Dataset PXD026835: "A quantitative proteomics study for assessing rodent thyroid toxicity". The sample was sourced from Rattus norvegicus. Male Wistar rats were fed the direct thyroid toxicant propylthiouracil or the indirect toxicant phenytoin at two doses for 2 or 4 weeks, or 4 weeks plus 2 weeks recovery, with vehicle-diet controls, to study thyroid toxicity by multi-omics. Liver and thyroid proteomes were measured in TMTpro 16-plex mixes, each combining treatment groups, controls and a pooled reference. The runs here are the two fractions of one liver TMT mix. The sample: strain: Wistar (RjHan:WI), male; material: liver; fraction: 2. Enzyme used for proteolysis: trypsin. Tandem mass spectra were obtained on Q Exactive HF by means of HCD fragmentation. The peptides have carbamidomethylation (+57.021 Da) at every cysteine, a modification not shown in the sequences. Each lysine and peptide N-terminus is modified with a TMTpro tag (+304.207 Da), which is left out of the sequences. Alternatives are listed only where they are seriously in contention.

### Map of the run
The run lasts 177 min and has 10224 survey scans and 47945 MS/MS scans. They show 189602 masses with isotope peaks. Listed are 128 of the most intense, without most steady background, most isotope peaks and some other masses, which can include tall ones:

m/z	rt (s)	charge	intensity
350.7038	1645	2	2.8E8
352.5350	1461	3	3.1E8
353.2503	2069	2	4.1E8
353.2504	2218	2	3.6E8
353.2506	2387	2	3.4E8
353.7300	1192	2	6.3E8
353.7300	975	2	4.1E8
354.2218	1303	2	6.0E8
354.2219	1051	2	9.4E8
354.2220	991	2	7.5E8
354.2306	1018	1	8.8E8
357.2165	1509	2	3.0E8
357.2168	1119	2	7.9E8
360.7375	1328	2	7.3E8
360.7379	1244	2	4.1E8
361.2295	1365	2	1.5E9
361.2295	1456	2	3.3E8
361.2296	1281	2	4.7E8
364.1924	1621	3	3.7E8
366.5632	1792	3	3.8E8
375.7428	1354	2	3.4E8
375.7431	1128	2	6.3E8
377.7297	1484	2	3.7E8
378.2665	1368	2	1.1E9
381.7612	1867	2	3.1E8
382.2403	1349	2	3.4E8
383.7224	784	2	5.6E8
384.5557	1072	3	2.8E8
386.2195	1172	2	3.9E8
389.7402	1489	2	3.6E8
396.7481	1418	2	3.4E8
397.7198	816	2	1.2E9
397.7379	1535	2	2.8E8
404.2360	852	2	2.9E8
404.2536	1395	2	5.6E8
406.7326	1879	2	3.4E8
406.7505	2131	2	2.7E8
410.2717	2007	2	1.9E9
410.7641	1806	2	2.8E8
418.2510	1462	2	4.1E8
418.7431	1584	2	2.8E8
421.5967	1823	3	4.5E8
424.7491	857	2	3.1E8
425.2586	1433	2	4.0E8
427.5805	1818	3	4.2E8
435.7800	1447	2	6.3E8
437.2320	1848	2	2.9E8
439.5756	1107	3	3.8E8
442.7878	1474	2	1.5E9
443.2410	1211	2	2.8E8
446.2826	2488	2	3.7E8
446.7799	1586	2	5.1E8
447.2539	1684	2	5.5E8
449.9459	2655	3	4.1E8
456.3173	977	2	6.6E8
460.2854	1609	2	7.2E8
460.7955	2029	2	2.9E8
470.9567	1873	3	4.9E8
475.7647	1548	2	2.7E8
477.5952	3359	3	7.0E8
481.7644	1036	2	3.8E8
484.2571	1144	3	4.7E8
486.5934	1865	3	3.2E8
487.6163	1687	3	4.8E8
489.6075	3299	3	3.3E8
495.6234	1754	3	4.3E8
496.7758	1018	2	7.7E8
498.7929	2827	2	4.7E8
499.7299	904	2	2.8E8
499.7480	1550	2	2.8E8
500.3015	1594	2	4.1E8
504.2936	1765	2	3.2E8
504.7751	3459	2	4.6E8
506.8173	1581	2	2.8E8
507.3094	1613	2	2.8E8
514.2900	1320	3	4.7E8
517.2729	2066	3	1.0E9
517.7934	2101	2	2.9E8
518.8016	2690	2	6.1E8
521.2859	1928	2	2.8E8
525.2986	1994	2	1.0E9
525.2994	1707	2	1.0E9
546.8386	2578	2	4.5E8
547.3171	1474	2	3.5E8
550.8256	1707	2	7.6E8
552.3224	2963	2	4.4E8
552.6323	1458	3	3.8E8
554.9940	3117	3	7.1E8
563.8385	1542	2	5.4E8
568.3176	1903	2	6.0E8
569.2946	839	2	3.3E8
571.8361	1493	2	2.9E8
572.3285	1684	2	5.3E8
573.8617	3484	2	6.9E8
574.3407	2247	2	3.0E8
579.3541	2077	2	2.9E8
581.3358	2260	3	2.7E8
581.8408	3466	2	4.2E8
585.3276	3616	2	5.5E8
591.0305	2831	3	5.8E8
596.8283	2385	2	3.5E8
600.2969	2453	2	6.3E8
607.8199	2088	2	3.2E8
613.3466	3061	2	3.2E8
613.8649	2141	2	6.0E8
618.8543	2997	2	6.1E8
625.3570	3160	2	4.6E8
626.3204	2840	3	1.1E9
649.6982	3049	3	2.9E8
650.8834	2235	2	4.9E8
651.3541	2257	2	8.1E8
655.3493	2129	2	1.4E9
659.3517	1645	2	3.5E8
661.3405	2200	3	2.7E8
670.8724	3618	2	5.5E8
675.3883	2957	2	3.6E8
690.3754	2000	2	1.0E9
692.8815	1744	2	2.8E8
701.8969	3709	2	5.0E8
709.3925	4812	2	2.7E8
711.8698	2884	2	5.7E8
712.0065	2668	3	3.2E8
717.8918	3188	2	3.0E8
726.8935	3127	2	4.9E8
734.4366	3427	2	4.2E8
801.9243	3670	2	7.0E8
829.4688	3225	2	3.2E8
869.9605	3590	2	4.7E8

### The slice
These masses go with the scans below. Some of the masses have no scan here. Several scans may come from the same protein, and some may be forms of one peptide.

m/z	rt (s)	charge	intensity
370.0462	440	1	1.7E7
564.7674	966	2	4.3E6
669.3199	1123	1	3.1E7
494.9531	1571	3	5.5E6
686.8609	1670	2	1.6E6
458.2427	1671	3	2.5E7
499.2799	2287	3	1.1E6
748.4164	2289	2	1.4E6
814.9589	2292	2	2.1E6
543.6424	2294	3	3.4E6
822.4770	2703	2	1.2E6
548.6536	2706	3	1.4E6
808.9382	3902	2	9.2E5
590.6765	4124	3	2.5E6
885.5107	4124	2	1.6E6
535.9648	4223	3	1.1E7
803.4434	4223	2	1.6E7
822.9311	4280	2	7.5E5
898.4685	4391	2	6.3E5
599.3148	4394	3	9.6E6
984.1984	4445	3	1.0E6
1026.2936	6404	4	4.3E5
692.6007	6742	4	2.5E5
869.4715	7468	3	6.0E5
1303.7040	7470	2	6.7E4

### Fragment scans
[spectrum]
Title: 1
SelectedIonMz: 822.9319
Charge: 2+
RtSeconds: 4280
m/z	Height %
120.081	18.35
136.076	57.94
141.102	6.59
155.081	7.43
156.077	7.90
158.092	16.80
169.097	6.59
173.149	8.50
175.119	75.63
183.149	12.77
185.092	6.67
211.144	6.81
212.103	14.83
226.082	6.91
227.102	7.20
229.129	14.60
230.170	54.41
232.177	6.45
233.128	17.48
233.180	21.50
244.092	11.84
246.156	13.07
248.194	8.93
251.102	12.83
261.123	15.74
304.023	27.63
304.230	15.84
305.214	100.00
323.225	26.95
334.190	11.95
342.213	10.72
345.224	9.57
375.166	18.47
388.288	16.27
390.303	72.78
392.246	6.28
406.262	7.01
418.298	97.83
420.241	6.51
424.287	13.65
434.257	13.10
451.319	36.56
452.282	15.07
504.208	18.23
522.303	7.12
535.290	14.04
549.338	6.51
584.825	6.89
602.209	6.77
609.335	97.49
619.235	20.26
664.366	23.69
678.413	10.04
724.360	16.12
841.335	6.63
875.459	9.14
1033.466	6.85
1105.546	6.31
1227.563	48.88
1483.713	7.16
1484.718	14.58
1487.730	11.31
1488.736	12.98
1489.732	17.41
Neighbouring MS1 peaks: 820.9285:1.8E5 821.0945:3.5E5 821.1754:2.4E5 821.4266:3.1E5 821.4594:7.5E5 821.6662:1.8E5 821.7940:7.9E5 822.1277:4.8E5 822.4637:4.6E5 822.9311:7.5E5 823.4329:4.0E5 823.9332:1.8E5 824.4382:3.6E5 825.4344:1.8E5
Labelled peaks: y1 +R = 175.119 | y2 +A = 246.156 | y4 +YL = 522.303 | y5 +S = 609.335 | y6 +D = 724.360 | y10 = 1227.563 | b1 +L = 418.298 | b3 +PY = 678.413 | y1-NH3 = 158.092 | y2-NH3 = 229.129 | y3-NH3 = 342.213 | b7-H2O = 1105.546 | a1 = 390.303 | internal NE-H2O = 226.082 | internal PY-CO = 233.128 | internal NE = 244.092 | internal SY = 251.102 | internal PY = 261.123 | internal PYN = 375.166 | internal PYNE = 504.208 | internal PYNED = 619.235 | Y immonium = 136.076 | cleaved tag = 305.214
Assignment: LPYNEDSYLAR
Probability correct: 99%
Lower-ranked matches: -
From: Fatty acid desaturase 6 (Fads6, D3ZEE9)

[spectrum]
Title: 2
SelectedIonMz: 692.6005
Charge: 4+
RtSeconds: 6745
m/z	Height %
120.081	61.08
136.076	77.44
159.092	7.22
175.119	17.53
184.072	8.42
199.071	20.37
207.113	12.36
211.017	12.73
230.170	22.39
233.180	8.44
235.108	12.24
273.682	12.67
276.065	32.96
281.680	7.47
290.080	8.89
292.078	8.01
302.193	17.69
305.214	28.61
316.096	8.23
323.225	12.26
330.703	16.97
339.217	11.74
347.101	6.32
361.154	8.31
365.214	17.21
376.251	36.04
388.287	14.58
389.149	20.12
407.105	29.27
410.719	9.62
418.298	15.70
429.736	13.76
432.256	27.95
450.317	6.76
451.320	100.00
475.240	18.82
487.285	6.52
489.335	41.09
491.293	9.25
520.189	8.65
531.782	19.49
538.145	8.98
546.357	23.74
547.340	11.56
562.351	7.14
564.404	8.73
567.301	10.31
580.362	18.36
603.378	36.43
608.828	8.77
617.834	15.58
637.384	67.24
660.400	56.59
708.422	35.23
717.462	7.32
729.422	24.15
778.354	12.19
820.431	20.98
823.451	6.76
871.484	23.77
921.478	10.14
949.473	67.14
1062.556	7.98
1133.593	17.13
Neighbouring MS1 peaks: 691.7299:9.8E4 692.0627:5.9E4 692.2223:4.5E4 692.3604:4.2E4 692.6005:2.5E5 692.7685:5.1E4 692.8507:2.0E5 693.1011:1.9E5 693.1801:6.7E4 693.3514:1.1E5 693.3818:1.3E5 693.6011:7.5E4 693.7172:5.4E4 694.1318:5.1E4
Labelled peaks: y1 +K = 451.320 | y2 +E = 580.362 | y3 +G = 637.384 | y4 +A = 708.422 | y5 +Y = 871.484 | b1 +A = 376.251 | b2 +L = 489.335 | b3 +G = 546.357 | b4 +G = 603.378 | b5 +G = 660.400 | b6 +C = 820.431 | b7 +E = 949.473 | b8 +L = 1062.556 | b9 +A = 1133.593 | y2-H2O = 562.351 | y2-H2O++ = 281.680 | a7 = 921.478 | internal YA-CO = 207.113 | internal YA = 235.108 | internal CD = 276.065 | internal CE = 290.080 | internal MC = 292.078 | internal GCE = 347.101 | internal CDI = 389.149 | internal MCD = 407.105 | internal MCDI = 520.189 | internal MMCD = 538.145 | Y immonium = 136.076 | cleaved tag = 305.214
Assignment: ALGGGCELAMMCDIIYAGEK
Probability correct: 99%
Lower-ranked matches: -
From: Enoyl-CoA hydratase, mitochondrial (Echs1, P14604)

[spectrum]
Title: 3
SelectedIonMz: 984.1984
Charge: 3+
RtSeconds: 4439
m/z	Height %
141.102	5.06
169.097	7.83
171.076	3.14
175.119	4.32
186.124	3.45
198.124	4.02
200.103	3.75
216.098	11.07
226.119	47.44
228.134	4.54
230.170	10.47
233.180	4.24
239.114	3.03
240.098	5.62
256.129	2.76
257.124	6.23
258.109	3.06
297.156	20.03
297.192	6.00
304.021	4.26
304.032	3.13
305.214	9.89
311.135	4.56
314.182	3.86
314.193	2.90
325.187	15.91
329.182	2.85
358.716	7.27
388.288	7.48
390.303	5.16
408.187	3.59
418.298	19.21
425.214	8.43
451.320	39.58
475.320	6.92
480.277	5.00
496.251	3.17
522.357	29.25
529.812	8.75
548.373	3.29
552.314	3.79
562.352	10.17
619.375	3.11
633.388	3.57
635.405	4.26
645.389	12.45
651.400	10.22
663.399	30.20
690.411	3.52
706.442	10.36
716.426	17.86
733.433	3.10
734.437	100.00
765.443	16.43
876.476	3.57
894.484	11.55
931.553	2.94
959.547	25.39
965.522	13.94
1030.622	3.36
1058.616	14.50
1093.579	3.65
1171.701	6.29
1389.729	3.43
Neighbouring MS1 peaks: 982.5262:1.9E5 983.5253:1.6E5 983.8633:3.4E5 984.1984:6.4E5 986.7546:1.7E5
Labelled peaks: no assignments
Assignment: no peptide assigned

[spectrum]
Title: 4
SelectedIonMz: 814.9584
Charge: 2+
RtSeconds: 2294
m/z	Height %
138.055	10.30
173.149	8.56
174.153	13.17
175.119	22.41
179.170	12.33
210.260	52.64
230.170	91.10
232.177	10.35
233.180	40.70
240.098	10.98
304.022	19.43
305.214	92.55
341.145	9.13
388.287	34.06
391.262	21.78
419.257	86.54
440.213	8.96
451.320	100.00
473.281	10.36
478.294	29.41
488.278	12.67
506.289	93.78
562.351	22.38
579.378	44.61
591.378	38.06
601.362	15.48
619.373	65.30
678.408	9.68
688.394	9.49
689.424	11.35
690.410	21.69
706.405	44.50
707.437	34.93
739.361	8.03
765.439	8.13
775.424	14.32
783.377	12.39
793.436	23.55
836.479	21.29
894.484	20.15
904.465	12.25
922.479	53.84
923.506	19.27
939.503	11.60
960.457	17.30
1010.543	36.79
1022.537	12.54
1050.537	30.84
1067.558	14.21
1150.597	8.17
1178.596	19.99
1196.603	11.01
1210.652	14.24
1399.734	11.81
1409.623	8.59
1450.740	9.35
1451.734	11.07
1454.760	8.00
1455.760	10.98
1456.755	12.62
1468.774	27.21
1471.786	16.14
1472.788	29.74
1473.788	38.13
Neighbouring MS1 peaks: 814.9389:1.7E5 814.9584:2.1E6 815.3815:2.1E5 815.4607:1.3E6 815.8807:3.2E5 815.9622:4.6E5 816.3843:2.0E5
Labelled peaks: y1 +K = 451.320 | y2 +Q = 579.378 | y3 +Q = 707.437 | y4 +E = 836.479 | y5 +S = 923.506 | y6 +S = 1010.543 | y8 +SL = 1210.652 | b1 +N = 419.257 | b2 +S = 506.289 | b3 +L = 619.373 | b4 +S = 706.405 | b5 +S = 793.436 | b6 +E = 922.479 | b7 +Q = 1050.537 | b8 +Q = 1178.596 | y2-NH3 = 562.351 | y3-H2O = 689.424 | y3-NH3 = 690.410 | b2-H2O = 488.278 | b3-H2O = 601.362 | b4-H2O = 688.394 | b5-H2O = 775.424 | b6-H2O = 904.465 | a1 = 391.262 | a2 = 478.294 | a3 = 591.378 | a4 = 678.408 | a5 = 765.439 | a6 = 894.484 | a7 = 1022.537 | a8 = 1150.597 | cleaved tag = 305.214
Assignment: NSLSSEQQK
Probability correct: 99%
Lower-ranked matches: -
From: Lysophospholipid acyltransferase 5 (Lpcat3, Q5FVN0)

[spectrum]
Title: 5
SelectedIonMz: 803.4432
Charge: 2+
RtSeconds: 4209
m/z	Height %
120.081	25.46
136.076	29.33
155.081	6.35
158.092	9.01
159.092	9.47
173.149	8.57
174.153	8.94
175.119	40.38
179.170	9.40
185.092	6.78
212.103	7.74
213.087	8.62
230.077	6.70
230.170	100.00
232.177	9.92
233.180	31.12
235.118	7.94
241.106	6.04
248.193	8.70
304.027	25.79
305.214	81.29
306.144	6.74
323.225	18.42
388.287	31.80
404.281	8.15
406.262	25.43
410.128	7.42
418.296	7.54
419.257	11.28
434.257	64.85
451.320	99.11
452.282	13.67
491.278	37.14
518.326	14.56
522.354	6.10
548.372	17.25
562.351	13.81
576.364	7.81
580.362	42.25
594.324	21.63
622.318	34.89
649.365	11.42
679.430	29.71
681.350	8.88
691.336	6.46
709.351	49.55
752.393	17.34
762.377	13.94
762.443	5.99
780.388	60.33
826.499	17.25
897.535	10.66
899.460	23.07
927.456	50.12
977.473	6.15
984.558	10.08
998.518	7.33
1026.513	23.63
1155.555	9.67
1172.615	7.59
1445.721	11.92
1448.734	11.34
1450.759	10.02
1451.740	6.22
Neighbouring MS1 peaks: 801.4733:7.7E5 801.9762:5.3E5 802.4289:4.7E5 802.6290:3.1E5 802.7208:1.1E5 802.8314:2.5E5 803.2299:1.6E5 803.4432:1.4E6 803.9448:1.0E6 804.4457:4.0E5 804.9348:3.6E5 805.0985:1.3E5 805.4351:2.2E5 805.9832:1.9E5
Labelled peaks: y1 +K = 451.320 | y2 +E = 580.362 | y3 +V = 679.430 | y4 +F = 826.499 | y5 +A = 897.535 | b1 +E = 434.257 | b2 +G = 491.278 | b3 +M = 622.318 | b4 +S = 709.351 | b5 +A = 780.388 | b6 +F = 927.456 | y2-H2O = 562.351 | b4-H2O = 691.336 | b5-H2O = 762.377 | a1 = 406.262 | a3 = 594.324 | a5 = 752.393 | a6 = 899.460 | internal SAF = 306.144 | F immonium = 120.081 | cleaved tag = 305.214
Assignment: EGMSAFVEK
Probability correct: 99%
Lower-ranked matches: -
From: Enoyl-CoA hydratase, mitochondrial (Echs1, P14604)

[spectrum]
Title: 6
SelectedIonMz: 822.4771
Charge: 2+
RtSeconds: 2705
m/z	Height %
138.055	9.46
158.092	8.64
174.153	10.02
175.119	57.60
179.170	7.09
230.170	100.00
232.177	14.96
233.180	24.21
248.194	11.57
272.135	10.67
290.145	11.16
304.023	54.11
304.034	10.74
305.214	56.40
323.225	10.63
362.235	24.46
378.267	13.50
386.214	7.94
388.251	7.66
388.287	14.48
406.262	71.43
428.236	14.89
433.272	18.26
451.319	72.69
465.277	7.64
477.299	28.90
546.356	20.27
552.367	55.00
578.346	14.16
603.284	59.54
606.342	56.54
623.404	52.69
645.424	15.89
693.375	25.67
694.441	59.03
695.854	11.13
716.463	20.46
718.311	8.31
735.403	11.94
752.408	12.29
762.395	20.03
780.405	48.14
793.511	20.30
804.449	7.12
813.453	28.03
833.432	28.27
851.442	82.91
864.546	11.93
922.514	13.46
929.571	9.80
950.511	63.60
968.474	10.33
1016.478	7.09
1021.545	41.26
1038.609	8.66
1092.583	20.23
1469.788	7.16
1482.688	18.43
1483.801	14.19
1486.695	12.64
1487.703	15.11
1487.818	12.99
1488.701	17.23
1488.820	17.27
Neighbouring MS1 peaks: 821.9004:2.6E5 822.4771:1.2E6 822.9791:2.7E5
Labelled peaks: y1 +K = 451.319 | y2 +T = 552.367 | y3 +A = 623.404 | y4 +A = 694.441 | y5 +V = 793.511 | y6 +A = 864.546 | y8 +SS = 1038.609 | b1 +T = 406.262 | b2 +A = 477.299 | b3 +E = 606.342 | b4 +S = 693.375 | b5 +S = 780.405 | b6 +A = 851.442 | b7 +V = 950.511 | b8 +A = 1021.545 | b9 +A = 1092.583 | y5-H2O++ = 388.251 | b5-H2O = 762.395 | b6-H2O = 833.432 | a1 = 378.267 | a3 = 578.346 | a5 = 752.408 | a7 = 922.514 | cleaved tag = 305.214
Assignment: TAESSAVAATK
Probability correct: 99%
Lower-ranked matches: -
From: NADH dehydrogenase [ubiquinone] 1 alpha subcomplex subunit 7 (Ndufa7, F7FE81)

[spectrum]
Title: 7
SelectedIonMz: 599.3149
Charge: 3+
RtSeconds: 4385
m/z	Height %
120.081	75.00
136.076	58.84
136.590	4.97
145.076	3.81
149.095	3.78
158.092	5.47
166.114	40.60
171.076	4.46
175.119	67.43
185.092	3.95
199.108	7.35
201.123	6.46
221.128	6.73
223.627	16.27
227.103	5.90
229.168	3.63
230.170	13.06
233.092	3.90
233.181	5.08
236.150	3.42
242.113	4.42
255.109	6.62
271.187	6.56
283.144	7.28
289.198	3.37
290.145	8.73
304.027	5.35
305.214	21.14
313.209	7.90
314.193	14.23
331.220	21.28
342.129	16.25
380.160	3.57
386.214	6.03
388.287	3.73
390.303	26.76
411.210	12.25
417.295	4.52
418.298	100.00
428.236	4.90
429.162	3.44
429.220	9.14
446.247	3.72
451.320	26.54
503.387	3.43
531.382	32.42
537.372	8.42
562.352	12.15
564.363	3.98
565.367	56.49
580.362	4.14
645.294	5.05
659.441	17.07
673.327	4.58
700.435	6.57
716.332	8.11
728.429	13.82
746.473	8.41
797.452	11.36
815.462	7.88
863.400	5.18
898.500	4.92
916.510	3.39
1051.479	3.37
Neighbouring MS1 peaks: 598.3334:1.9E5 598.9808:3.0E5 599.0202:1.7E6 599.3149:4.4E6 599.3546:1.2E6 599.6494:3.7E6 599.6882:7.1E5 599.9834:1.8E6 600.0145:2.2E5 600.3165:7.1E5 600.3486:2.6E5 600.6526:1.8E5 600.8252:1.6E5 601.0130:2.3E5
Labelled peaks: y1 +R = 175.119 | y2 +R = 331.220 | y2++ = 166.114 | y3 +D = 446.247 | y3++ = 223.627 | b1 +L = 418.298 | b2 +F = 565.367 | b3 +Y = 728.429 | b4 +S = 815.462 | b5 +T = 916.510 | y1-NH3 = 158.092 | y2-H2O = 313.209 | y2-NH3 = 314.193 | y3-H2O = 428.236 | y3-NH3 = 429.220 | y5-NH3 = 645.294 | y6-NH3 = 716.332 | y7-NH3 = 863.400 | y9-NH3 = 1051.479 | b4-H2O = 797.452 | b5-H2O = 898.500 | a1 = 390.303 | a2 = 537.372 | a3 = 700.435 | F immonium = 120.081 | Y immonium = 136.076 | cleaved tag = 305.214
Assignment: LFYSTFATDDRR
Probability correct: 99%
Lower-ranked matches: -
From: Enoyl-CoA hydratase, mitochondrial (Echs1, P14604)

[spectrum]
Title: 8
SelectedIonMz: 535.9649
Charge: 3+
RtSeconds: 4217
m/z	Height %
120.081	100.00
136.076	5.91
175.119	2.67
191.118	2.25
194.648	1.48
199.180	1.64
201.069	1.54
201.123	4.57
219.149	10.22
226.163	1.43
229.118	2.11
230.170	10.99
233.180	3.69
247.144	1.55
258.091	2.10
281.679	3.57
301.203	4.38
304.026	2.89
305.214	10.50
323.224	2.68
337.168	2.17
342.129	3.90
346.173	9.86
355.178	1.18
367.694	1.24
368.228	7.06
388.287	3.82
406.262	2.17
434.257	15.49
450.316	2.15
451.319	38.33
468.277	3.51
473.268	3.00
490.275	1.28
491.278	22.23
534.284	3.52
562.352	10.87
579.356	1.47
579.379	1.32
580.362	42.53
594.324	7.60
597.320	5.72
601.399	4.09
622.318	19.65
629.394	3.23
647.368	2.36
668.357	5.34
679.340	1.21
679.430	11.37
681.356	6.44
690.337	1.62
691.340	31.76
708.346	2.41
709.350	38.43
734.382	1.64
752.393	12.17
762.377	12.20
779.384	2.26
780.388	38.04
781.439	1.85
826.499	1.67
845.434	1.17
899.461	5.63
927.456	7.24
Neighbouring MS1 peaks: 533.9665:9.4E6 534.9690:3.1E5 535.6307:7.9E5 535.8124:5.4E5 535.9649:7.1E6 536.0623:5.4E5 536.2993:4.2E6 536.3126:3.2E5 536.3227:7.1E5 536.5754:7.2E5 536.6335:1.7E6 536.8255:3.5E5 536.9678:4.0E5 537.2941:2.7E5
The same neutral mass as scan 5, at another charge and at about the same time. Recurring here: that scan's b3, b4, b5, b6, y1, y2, y3 and y4.
Labelled peaks: y1 +K = 451.319 | y1++ = 226.163 | y2 +E = 580.362 | y3 +V = 679.430 | y4 +F = 826.499 | b1 +E = 434.257 | b2 +G = 491.278 | b3 +M = 622.318 | b4 +S = 709.350 | b5 +A = 780.388 | b6 +F = 927.456 | y2-H2O = 562.352 | y2-H2O++ = 281.679 | b2-H2O = 473.268 | b4-H2O = 691.340 | b5-H2O = 762.377 | a1 = 406.262 | a3 = 594.324 | a4 = 681.356 | a5 = 752.393 | a6 = 899.461 | internal VE-CO = 201.123 | internal FV-CO = 219.149 | internal VE = 229.118 | internal FV = 247.144 | F immonium = 120.081 | cleaved tag = 305.214
Assignment: EGMSAFVEK
Probability correct: 99%
Lower-ranked matches: -
From: Enoyl-CoA hydratase, mitochondrial (Echs1, P14604)

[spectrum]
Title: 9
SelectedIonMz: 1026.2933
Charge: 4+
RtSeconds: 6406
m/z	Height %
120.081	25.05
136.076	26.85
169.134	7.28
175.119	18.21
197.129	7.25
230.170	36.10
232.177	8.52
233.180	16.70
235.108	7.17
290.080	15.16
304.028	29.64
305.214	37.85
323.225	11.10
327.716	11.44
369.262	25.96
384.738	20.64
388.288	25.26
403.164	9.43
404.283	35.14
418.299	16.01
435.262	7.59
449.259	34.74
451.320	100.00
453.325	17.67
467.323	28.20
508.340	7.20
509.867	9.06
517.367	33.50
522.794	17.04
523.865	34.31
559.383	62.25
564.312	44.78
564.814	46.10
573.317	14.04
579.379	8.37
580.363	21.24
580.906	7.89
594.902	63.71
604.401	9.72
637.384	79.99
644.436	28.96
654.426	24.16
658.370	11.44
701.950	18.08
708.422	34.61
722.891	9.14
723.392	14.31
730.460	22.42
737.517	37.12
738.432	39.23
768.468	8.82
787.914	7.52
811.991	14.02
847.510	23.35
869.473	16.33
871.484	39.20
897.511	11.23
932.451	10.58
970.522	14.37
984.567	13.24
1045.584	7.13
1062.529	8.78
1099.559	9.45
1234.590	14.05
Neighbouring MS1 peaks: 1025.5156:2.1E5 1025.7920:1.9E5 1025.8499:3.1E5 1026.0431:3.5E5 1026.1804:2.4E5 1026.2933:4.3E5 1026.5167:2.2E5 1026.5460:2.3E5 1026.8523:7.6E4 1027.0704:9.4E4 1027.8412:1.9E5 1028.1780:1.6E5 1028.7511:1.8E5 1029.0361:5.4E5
Labelled peaks: y1 +K = 451.320 | y2 +E = 580.363 | y3 +G = 637.384 | y4 +A = 708.422 | y5 +Y = 871.484 | y6 +I = 984.567 | b1 +K = 737.517 | b1++ = 369.262 | b3++ +PV = 467.323 | b4++ +I = 523.865 | b5++ +A = 559.383 | b6++ +A = 594.902 | b7++ +V = 644.436 | b8++ +N(deam) = 701.950 | b9++ +G = 730.460 | b10++ +Y = 811.991 | b11++ +A = 847.510 | internal PV-CO = 169.134 | internal PV = 197.129 | internal YA = 235.108 | internal CE = 290.080 | internal CEL = 403.164 | Y immonium = 136.076 | cleaved tag = 305.214
Assignment: KPVIAAVN(deam)GYALGGGCELAM(ox)MCDIIYAGEK at M+1
Probability correct: 90%
Lower-ranked matches: -
From: Enoyl-CoA hydratase, mitochondrial (Echs1, P14604)

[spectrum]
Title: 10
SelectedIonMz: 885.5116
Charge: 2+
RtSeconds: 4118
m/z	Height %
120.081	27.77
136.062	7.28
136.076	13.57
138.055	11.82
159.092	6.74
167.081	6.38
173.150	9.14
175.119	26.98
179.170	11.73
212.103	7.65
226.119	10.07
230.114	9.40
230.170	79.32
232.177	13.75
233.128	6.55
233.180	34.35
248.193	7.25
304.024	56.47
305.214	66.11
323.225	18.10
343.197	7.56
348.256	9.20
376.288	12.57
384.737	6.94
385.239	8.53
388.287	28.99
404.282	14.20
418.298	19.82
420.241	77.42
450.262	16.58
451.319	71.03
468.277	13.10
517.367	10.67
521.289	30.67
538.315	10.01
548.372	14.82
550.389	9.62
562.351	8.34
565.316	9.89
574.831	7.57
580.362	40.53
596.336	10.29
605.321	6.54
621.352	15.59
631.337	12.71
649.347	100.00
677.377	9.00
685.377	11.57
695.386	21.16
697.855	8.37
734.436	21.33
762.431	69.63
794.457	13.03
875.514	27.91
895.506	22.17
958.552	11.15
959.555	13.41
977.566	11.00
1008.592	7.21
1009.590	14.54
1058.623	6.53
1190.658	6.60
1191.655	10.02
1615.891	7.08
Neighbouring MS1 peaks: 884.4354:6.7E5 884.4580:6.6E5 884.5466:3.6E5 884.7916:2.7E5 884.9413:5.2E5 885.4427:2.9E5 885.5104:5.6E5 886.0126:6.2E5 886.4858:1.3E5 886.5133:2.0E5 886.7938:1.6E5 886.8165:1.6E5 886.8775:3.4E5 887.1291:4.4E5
Labelled peaks: y1 +K = 451.319 | y2 +E = 580.362 | y3 +D = 695.386 | y4 +V = 794.457 | y5 +T = 895.506 | y6 +I = 1008.592 | b1 +D = 420.241 | b2 +T = 521.289 | b3 +Q = 649.347 | b4 +L = 762.431 | b5 +I = 875.514 | b8 +TVD = 1190.658 | y2-H2O = 562.351 | y3-H2O = 677.377 | b3-H2O = 631.337 | b6-H2O = 958.552 | a3 = 621.352 | a4 = 734.436 | internal TQ-H2O = 212.103 | internal TQ = 230.114 | internal TQL = 343.197 | cleaved tag = 305.214 | b6-H2O isotope = 959.555
Assignment: DTQLITVDEK
Probability correct: 99%
Lower-ranked matches: -
From: NADH dehydrogenase [ubiquinone] iron-sulfur protein 4, mitochondrial (Ndufs4, Q5XIF3)

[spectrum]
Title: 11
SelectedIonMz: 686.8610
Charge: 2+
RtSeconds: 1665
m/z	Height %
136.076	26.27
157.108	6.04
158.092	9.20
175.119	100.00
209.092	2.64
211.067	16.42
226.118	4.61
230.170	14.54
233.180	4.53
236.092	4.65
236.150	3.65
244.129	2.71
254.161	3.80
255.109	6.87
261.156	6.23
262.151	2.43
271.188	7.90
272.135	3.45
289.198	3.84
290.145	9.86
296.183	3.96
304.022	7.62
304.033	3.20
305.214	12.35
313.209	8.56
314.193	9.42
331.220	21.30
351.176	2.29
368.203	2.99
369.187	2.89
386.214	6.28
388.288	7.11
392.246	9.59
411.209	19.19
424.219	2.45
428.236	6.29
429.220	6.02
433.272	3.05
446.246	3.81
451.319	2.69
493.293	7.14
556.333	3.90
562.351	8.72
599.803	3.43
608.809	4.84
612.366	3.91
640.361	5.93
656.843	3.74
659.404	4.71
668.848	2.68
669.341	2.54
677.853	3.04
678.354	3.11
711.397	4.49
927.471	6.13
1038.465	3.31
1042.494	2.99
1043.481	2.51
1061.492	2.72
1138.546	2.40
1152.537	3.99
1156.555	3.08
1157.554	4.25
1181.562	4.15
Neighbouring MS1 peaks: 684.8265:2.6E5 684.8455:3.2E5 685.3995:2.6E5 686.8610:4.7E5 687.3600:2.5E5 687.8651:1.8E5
Against scan 7, the neutral mass is about 423.22 Da lighter. Recurring here: that scan's y1, y2 and y3. Moved by the same mass: scan 7's b4 to 392.246 (b1 here), b5 to 493.293 (b2 here).
Labelled peaks: y1 +R = 175.119 | y2 +R = 331.220 | y3 +D = 446.246 | b1 +S = 392.246 | b2 +T = 493.293 | b3 +F = 640.361 | b4 +A = 711.397 | b6 +TD = 927.471 | b7 +D = 1042.494 | b8++ +R = 599.803 | y1-H2O = 157.108 | y1-NH3 = 158.092 | y2-H2O = 313.209 | y2-NH3 = 314.193 | y3-H2O = 428.236 | y3-NH3 = 429.220 | y4-H2O++ = 272.135 | a3 = 612.366 | precursor-H2O++ = 677.853 | cleaved tag = 305.214 | precursor-H2O++ isotope = 678.354
Assignment: STFATDDRR
Probability correct: 99%
Lower-ranked matches: -
From: Enoyl-CoA hydratase, mitochondrial (Echs1, P14604)

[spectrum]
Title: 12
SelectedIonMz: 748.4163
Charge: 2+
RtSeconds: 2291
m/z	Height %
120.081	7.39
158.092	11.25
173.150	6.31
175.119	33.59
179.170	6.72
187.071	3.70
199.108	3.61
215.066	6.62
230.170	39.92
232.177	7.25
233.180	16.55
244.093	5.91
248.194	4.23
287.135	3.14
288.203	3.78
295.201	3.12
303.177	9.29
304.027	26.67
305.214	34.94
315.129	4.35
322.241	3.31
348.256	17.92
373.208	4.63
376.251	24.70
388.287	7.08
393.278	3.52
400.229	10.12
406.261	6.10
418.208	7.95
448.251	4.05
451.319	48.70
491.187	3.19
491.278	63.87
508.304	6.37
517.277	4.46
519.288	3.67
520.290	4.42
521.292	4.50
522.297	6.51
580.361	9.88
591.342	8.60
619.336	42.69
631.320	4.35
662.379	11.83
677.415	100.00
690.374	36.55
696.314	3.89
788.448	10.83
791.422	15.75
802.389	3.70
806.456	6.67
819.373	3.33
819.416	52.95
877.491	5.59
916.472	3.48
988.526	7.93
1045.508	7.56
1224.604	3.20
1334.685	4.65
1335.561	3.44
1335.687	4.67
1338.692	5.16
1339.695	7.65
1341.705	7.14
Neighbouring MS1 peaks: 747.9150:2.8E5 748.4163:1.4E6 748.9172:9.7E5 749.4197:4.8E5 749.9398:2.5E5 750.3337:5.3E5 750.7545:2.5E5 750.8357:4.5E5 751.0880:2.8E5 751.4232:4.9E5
Labelled peaks: y1 +K = 451.319 | y2 +E = 580.361 | y3 +P = 677.415 | y4 +E = 806.456 | y5 +A = 877.491 | b1 +A = 376.251 | b2 +D = 491.278 | b3 +Q = 619.336 | b4 +A = 690.374 | b5 +E = 819.416 | b6 +P = 916.472 | b7 +E = 1045.508 | y4-H2O = 788.448 | y6-NH3 = 988.526 | b5-NH3 = 802.389 | a1 = 348.256 | a3 = 591.342 | a4 = 662.379 | a5 = 791.422 | internal DQ = 244.093 | internal DQA = 315.129 | cleaved tag = 305.214
Assignment: ADQAEPEK
Probability correct: 99%
Lower-ranked matches: -
From: Proton-coupled zinc antiporter SLC30A1 (Slc30a1, Q62720)

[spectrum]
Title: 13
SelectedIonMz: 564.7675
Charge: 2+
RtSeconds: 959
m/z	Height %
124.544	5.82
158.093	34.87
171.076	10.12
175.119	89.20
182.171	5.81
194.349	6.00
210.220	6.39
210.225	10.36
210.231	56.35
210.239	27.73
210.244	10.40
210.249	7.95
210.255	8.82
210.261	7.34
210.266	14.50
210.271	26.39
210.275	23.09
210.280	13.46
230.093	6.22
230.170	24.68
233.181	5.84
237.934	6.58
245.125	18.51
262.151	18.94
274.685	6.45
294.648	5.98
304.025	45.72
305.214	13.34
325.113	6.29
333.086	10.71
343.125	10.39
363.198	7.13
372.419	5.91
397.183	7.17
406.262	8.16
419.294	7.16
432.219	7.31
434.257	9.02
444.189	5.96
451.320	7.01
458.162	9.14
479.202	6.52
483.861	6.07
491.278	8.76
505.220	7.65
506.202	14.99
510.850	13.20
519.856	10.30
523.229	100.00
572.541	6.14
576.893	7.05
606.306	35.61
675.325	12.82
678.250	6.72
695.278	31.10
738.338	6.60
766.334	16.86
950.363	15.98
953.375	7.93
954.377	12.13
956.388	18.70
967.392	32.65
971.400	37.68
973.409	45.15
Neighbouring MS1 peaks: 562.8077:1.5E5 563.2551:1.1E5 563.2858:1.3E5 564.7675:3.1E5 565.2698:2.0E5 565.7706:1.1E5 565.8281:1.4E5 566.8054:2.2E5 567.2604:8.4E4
Labelled peaks: y1 +R = 175.119 | y2 +S = 262.151 | y3 +T = 363.198 | y4 +C = 523.229 | y6 +GD = 695.278 | b1 +E = 434.257 | b2 +G = 491.278 | b3 +D = 606.306 | b4 +C = 766.334 | y1-NH3 = 158.093 | y2-NH3 = 245.125 | y4-H2O = 505.220 | y4-NH3 = 506.202 | y6-NH3 = 678.250 | a1 = 406.262 | a4 = 738.338 | internal GDC = 333.086 | cleaved tag = 305.214
Assignment: EGDCTSR
Probability correct: 99%
Lower-ranked matches: -
From: Angiotensinogen (Agt, P01015)

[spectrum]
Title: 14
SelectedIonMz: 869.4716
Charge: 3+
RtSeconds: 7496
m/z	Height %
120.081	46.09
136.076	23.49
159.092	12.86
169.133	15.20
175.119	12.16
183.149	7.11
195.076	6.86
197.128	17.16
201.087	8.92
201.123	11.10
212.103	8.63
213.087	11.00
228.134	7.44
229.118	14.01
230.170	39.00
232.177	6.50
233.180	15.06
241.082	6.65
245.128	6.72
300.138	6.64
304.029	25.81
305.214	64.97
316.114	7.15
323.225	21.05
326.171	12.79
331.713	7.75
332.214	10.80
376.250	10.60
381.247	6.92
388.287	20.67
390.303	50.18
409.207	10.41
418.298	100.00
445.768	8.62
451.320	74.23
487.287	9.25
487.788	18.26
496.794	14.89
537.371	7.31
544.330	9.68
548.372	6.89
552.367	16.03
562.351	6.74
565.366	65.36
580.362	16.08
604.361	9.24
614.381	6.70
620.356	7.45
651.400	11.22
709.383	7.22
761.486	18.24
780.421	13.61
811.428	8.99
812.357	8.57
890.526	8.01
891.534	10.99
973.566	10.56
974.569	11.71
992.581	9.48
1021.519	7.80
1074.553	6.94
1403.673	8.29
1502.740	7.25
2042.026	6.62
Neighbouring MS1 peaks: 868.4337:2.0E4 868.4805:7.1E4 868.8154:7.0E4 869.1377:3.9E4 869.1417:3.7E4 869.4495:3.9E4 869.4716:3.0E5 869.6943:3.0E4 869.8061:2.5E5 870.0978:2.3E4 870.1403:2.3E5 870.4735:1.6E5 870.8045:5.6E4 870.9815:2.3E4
Labelled peaks: y1 +K = 451.320 | y2 +E = 580.362 | y3 +A = 651.400 | y4 +C = 811.428 | y9 = 1403.673 | y10 +V = 1502.740 | y15 = 2042.026 | y15++ = 1021.519 | b1 +I = 418.298 | b2 +F = 565.366 | b4 +PV = 761.486 | b5 +E = 890.526 | y2-H2O = 562.351 | b6-H2O = 973.566 | a1 = 390.303 | a2 = 537.371 | internal PV-CO = 169.133 | internal PV = 197.128 | internal AE = 201.087 | internal VE-CO = 201.123 | internal VE = 229.118 | internal FP = 245.128 | internal PVE = 326.171 | F immonium = 120.081 | cleaved tag = 305.214 | b6-H2O isotope = 974.569
Assignment: IFPVETLVEEAIQCAEK plus a sodium ion in place of a proton (+21.982 Da), site not determined
Probability correct: 90%
Lower-ranked matches: -
From: Enoyl-CoA hydratase, mitochondrial (Echs1, P14604)

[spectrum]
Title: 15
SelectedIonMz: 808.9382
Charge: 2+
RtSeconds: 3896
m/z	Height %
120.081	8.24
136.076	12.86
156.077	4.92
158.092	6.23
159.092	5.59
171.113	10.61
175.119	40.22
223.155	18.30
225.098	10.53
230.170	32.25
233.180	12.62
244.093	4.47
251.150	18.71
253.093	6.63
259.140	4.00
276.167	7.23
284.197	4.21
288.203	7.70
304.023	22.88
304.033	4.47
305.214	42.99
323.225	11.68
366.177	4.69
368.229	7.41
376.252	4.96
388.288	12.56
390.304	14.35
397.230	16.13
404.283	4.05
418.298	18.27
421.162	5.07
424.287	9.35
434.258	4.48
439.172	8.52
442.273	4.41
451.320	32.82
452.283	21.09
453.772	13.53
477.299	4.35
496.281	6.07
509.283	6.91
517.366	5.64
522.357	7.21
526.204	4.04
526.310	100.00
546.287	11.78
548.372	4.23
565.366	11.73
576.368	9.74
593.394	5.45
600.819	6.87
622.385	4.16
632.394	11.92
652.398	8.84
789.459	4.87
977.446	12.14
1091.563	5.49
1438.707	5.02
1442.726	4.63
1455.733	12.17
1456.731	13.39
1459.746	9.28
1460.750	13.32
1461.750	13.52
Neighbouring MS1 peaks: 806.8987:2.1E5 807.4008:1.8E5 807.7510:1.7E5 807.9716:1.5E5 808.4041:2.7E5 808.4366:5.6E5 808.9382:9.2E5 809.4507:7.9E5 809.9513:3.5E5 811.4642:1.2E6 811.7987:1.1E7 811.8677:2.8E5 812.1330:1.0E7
Labelled peaks: y1 +R = 175.119 | y2 +T = 276.167 | y4 +HI = 526.310 | b1 +F = 452.283 | b2 +L = 565.366 | b3 +S = 652.398 | b4 +H = 789.459 | y1-NH3 = 158.092 | y2-NH3 = 259.140 | y4-NH3 = 509.283 | a1 = 424.287 | internal DHI = 366.177 | internal HWD = 439.172 | internal SHWD = 526.204 | F immonium = 120.081 | W immonium = 159.092 | cleaved tag = 305.214
Assignment: FLSHWDHITR at M+1
Probability correct: 99%
Lower-ranked matches: -
From: Enoyl-CoA hydratase, mitochondrial (Echs1, P14604)

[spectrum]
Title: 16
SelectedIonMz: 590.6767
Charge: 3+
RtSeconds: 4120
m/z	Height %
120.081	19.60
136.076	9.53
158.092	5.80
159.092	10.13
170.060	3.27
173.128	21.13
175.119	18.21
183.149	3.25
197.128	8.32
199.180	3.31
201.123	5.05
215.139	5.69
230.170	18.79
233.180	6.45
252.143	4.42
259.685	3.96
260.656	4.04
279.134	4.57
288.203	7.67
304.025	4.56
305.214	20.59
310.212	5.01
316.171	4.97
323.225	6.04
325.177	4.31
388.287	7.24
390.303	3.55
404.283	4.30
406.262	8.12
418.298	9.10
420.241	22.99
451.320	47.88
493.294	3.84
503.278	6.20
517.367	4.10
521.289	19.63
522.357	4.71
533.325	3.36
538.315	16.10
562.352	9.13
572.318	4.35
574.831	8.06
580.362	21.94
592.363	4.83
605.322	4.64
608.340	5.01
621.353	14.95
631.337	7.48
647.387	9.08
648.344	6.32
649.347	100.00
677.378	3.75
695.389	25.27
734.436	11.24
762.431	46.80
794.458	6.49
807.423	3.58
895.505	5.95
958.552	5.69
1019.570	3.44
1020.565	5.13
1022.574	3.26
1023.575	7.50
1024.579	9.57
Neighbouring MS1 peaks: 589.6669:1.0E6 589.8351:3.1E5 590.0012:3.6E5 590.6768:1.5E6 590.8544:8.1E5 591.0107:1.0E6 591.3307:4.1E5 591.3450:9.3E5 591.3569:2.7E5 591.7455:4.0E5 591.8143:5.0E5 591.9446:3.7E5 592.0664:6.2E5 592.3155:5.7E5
Same neutral mass as scan 10, at another charge and at about the same time. Shared peaks include scan 10's b2, b3, b4, y1, y2, y3, y4 and y5.
Labelled peaks: y1 +K = 451.320 | y2 +E = 580.362 | y3 +D = 695.389 | y4 +V = 794.458 | y5 +T = 895.505 | b1 +D = 420.241 | b2 +T = 521.289 | b3 +Q = 649.347 | b4 +L = 762.431 | y2-H2O = 562.352 | y3-H2O = 677.378 | b2-H2O = 503.278 | b3-H2O = 631.337 | b6-H2O = 958.552 | a2 = 493.294 | a3 = 621.353 | a4 = 734.436 | internal TV-CO = 173.128 | internal IT-H2O = 197.128 | internal TV = 201.123 | internal IT = 215.139 | cleaved tag = 305.214
Assignment: DTQLITVDEK
Probability correct: 99%
Lower-ranked matches: -
From: NADH dehydrogenase [ubiquinone] iron-sulfur protein 4, mitochondrial (Ndufs4, Q5XIF3)

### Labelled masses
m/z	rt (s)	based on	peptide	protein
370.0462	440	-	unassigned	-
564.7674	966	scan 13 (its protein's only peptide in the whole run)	EGDCTSR	Agt (rests on one peptide)
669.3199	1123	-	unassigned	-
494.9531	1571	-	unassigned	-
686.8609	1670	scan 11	STFATDDRR	Echs1
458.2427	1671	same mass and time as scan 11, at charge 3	STFATDDRR	Echs1
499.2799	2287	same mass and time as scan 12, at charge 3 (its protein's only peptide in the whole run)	ADQAEPEK	Slc30a1 (rests on one peptide)
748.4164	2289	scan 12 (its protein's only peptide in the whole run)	ADQAEPEK	Slc30a1 (rests on one peptide)
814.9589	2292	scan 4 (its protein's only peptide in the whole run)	NSLSSEQQK	Lpcat3 (rests on one peptide)
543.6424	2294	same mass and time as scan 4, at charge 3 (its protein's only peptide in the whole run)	NSLSSEQQK	Lpcat3 (rests on one peptide)
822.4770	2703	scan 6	TAESSAVAATK	Ndufa7
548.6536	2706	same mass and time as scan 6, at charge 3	TAESSAVAATK	Ndufa7
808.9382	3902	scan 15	FLSHWDHITR at M+1	Echs1
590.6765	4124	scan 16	DTQLITVDEK	Ndufs4
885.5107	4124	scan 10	DTQLITVDEK	Ndufs4
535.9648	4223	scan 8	EGMSAFVEK	Echs1
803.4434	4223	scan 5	EGMSAFVEK	Echs1
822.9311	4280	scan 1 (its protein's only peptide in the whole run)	LPYNEDSYLAR	Fads6 (rests on one peptide)
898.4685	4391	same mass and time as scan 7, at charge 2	LFYSTFATDDRR	Echs1
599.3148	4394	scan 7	LFYSTFATDDRR	Echs1
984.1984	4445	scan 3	unassigned	-
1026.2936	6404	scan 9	KPVIAAVN(deam)GYALGGGCELAM(ox)MCDIIYAGEK at M+1	Echs1
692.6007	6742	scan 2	ALGGGCELAMMCDIIYAGEK	Echs1
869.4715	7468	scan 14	IFPVETLVEEAIQCAEK with a sodium ion in place of a proton (+21.982 Da) (unlocalised)	Echs1
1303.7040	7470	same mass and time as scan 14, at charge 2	IFPVETLVEEAIQCAEK with a sodium ion in place of a proton (+21.982 Da); the site is not settled	Echs1

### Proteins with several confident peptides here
- Scans 2, 5, 7, 8, 9, 11, 14 and 15: 7 peptides of Enoyl-CoA hydratase, mitochondrial (Echs1, P14604). These scans cover residues 116-125, 128-157, 212-228 and 262-282 of its 290 residues.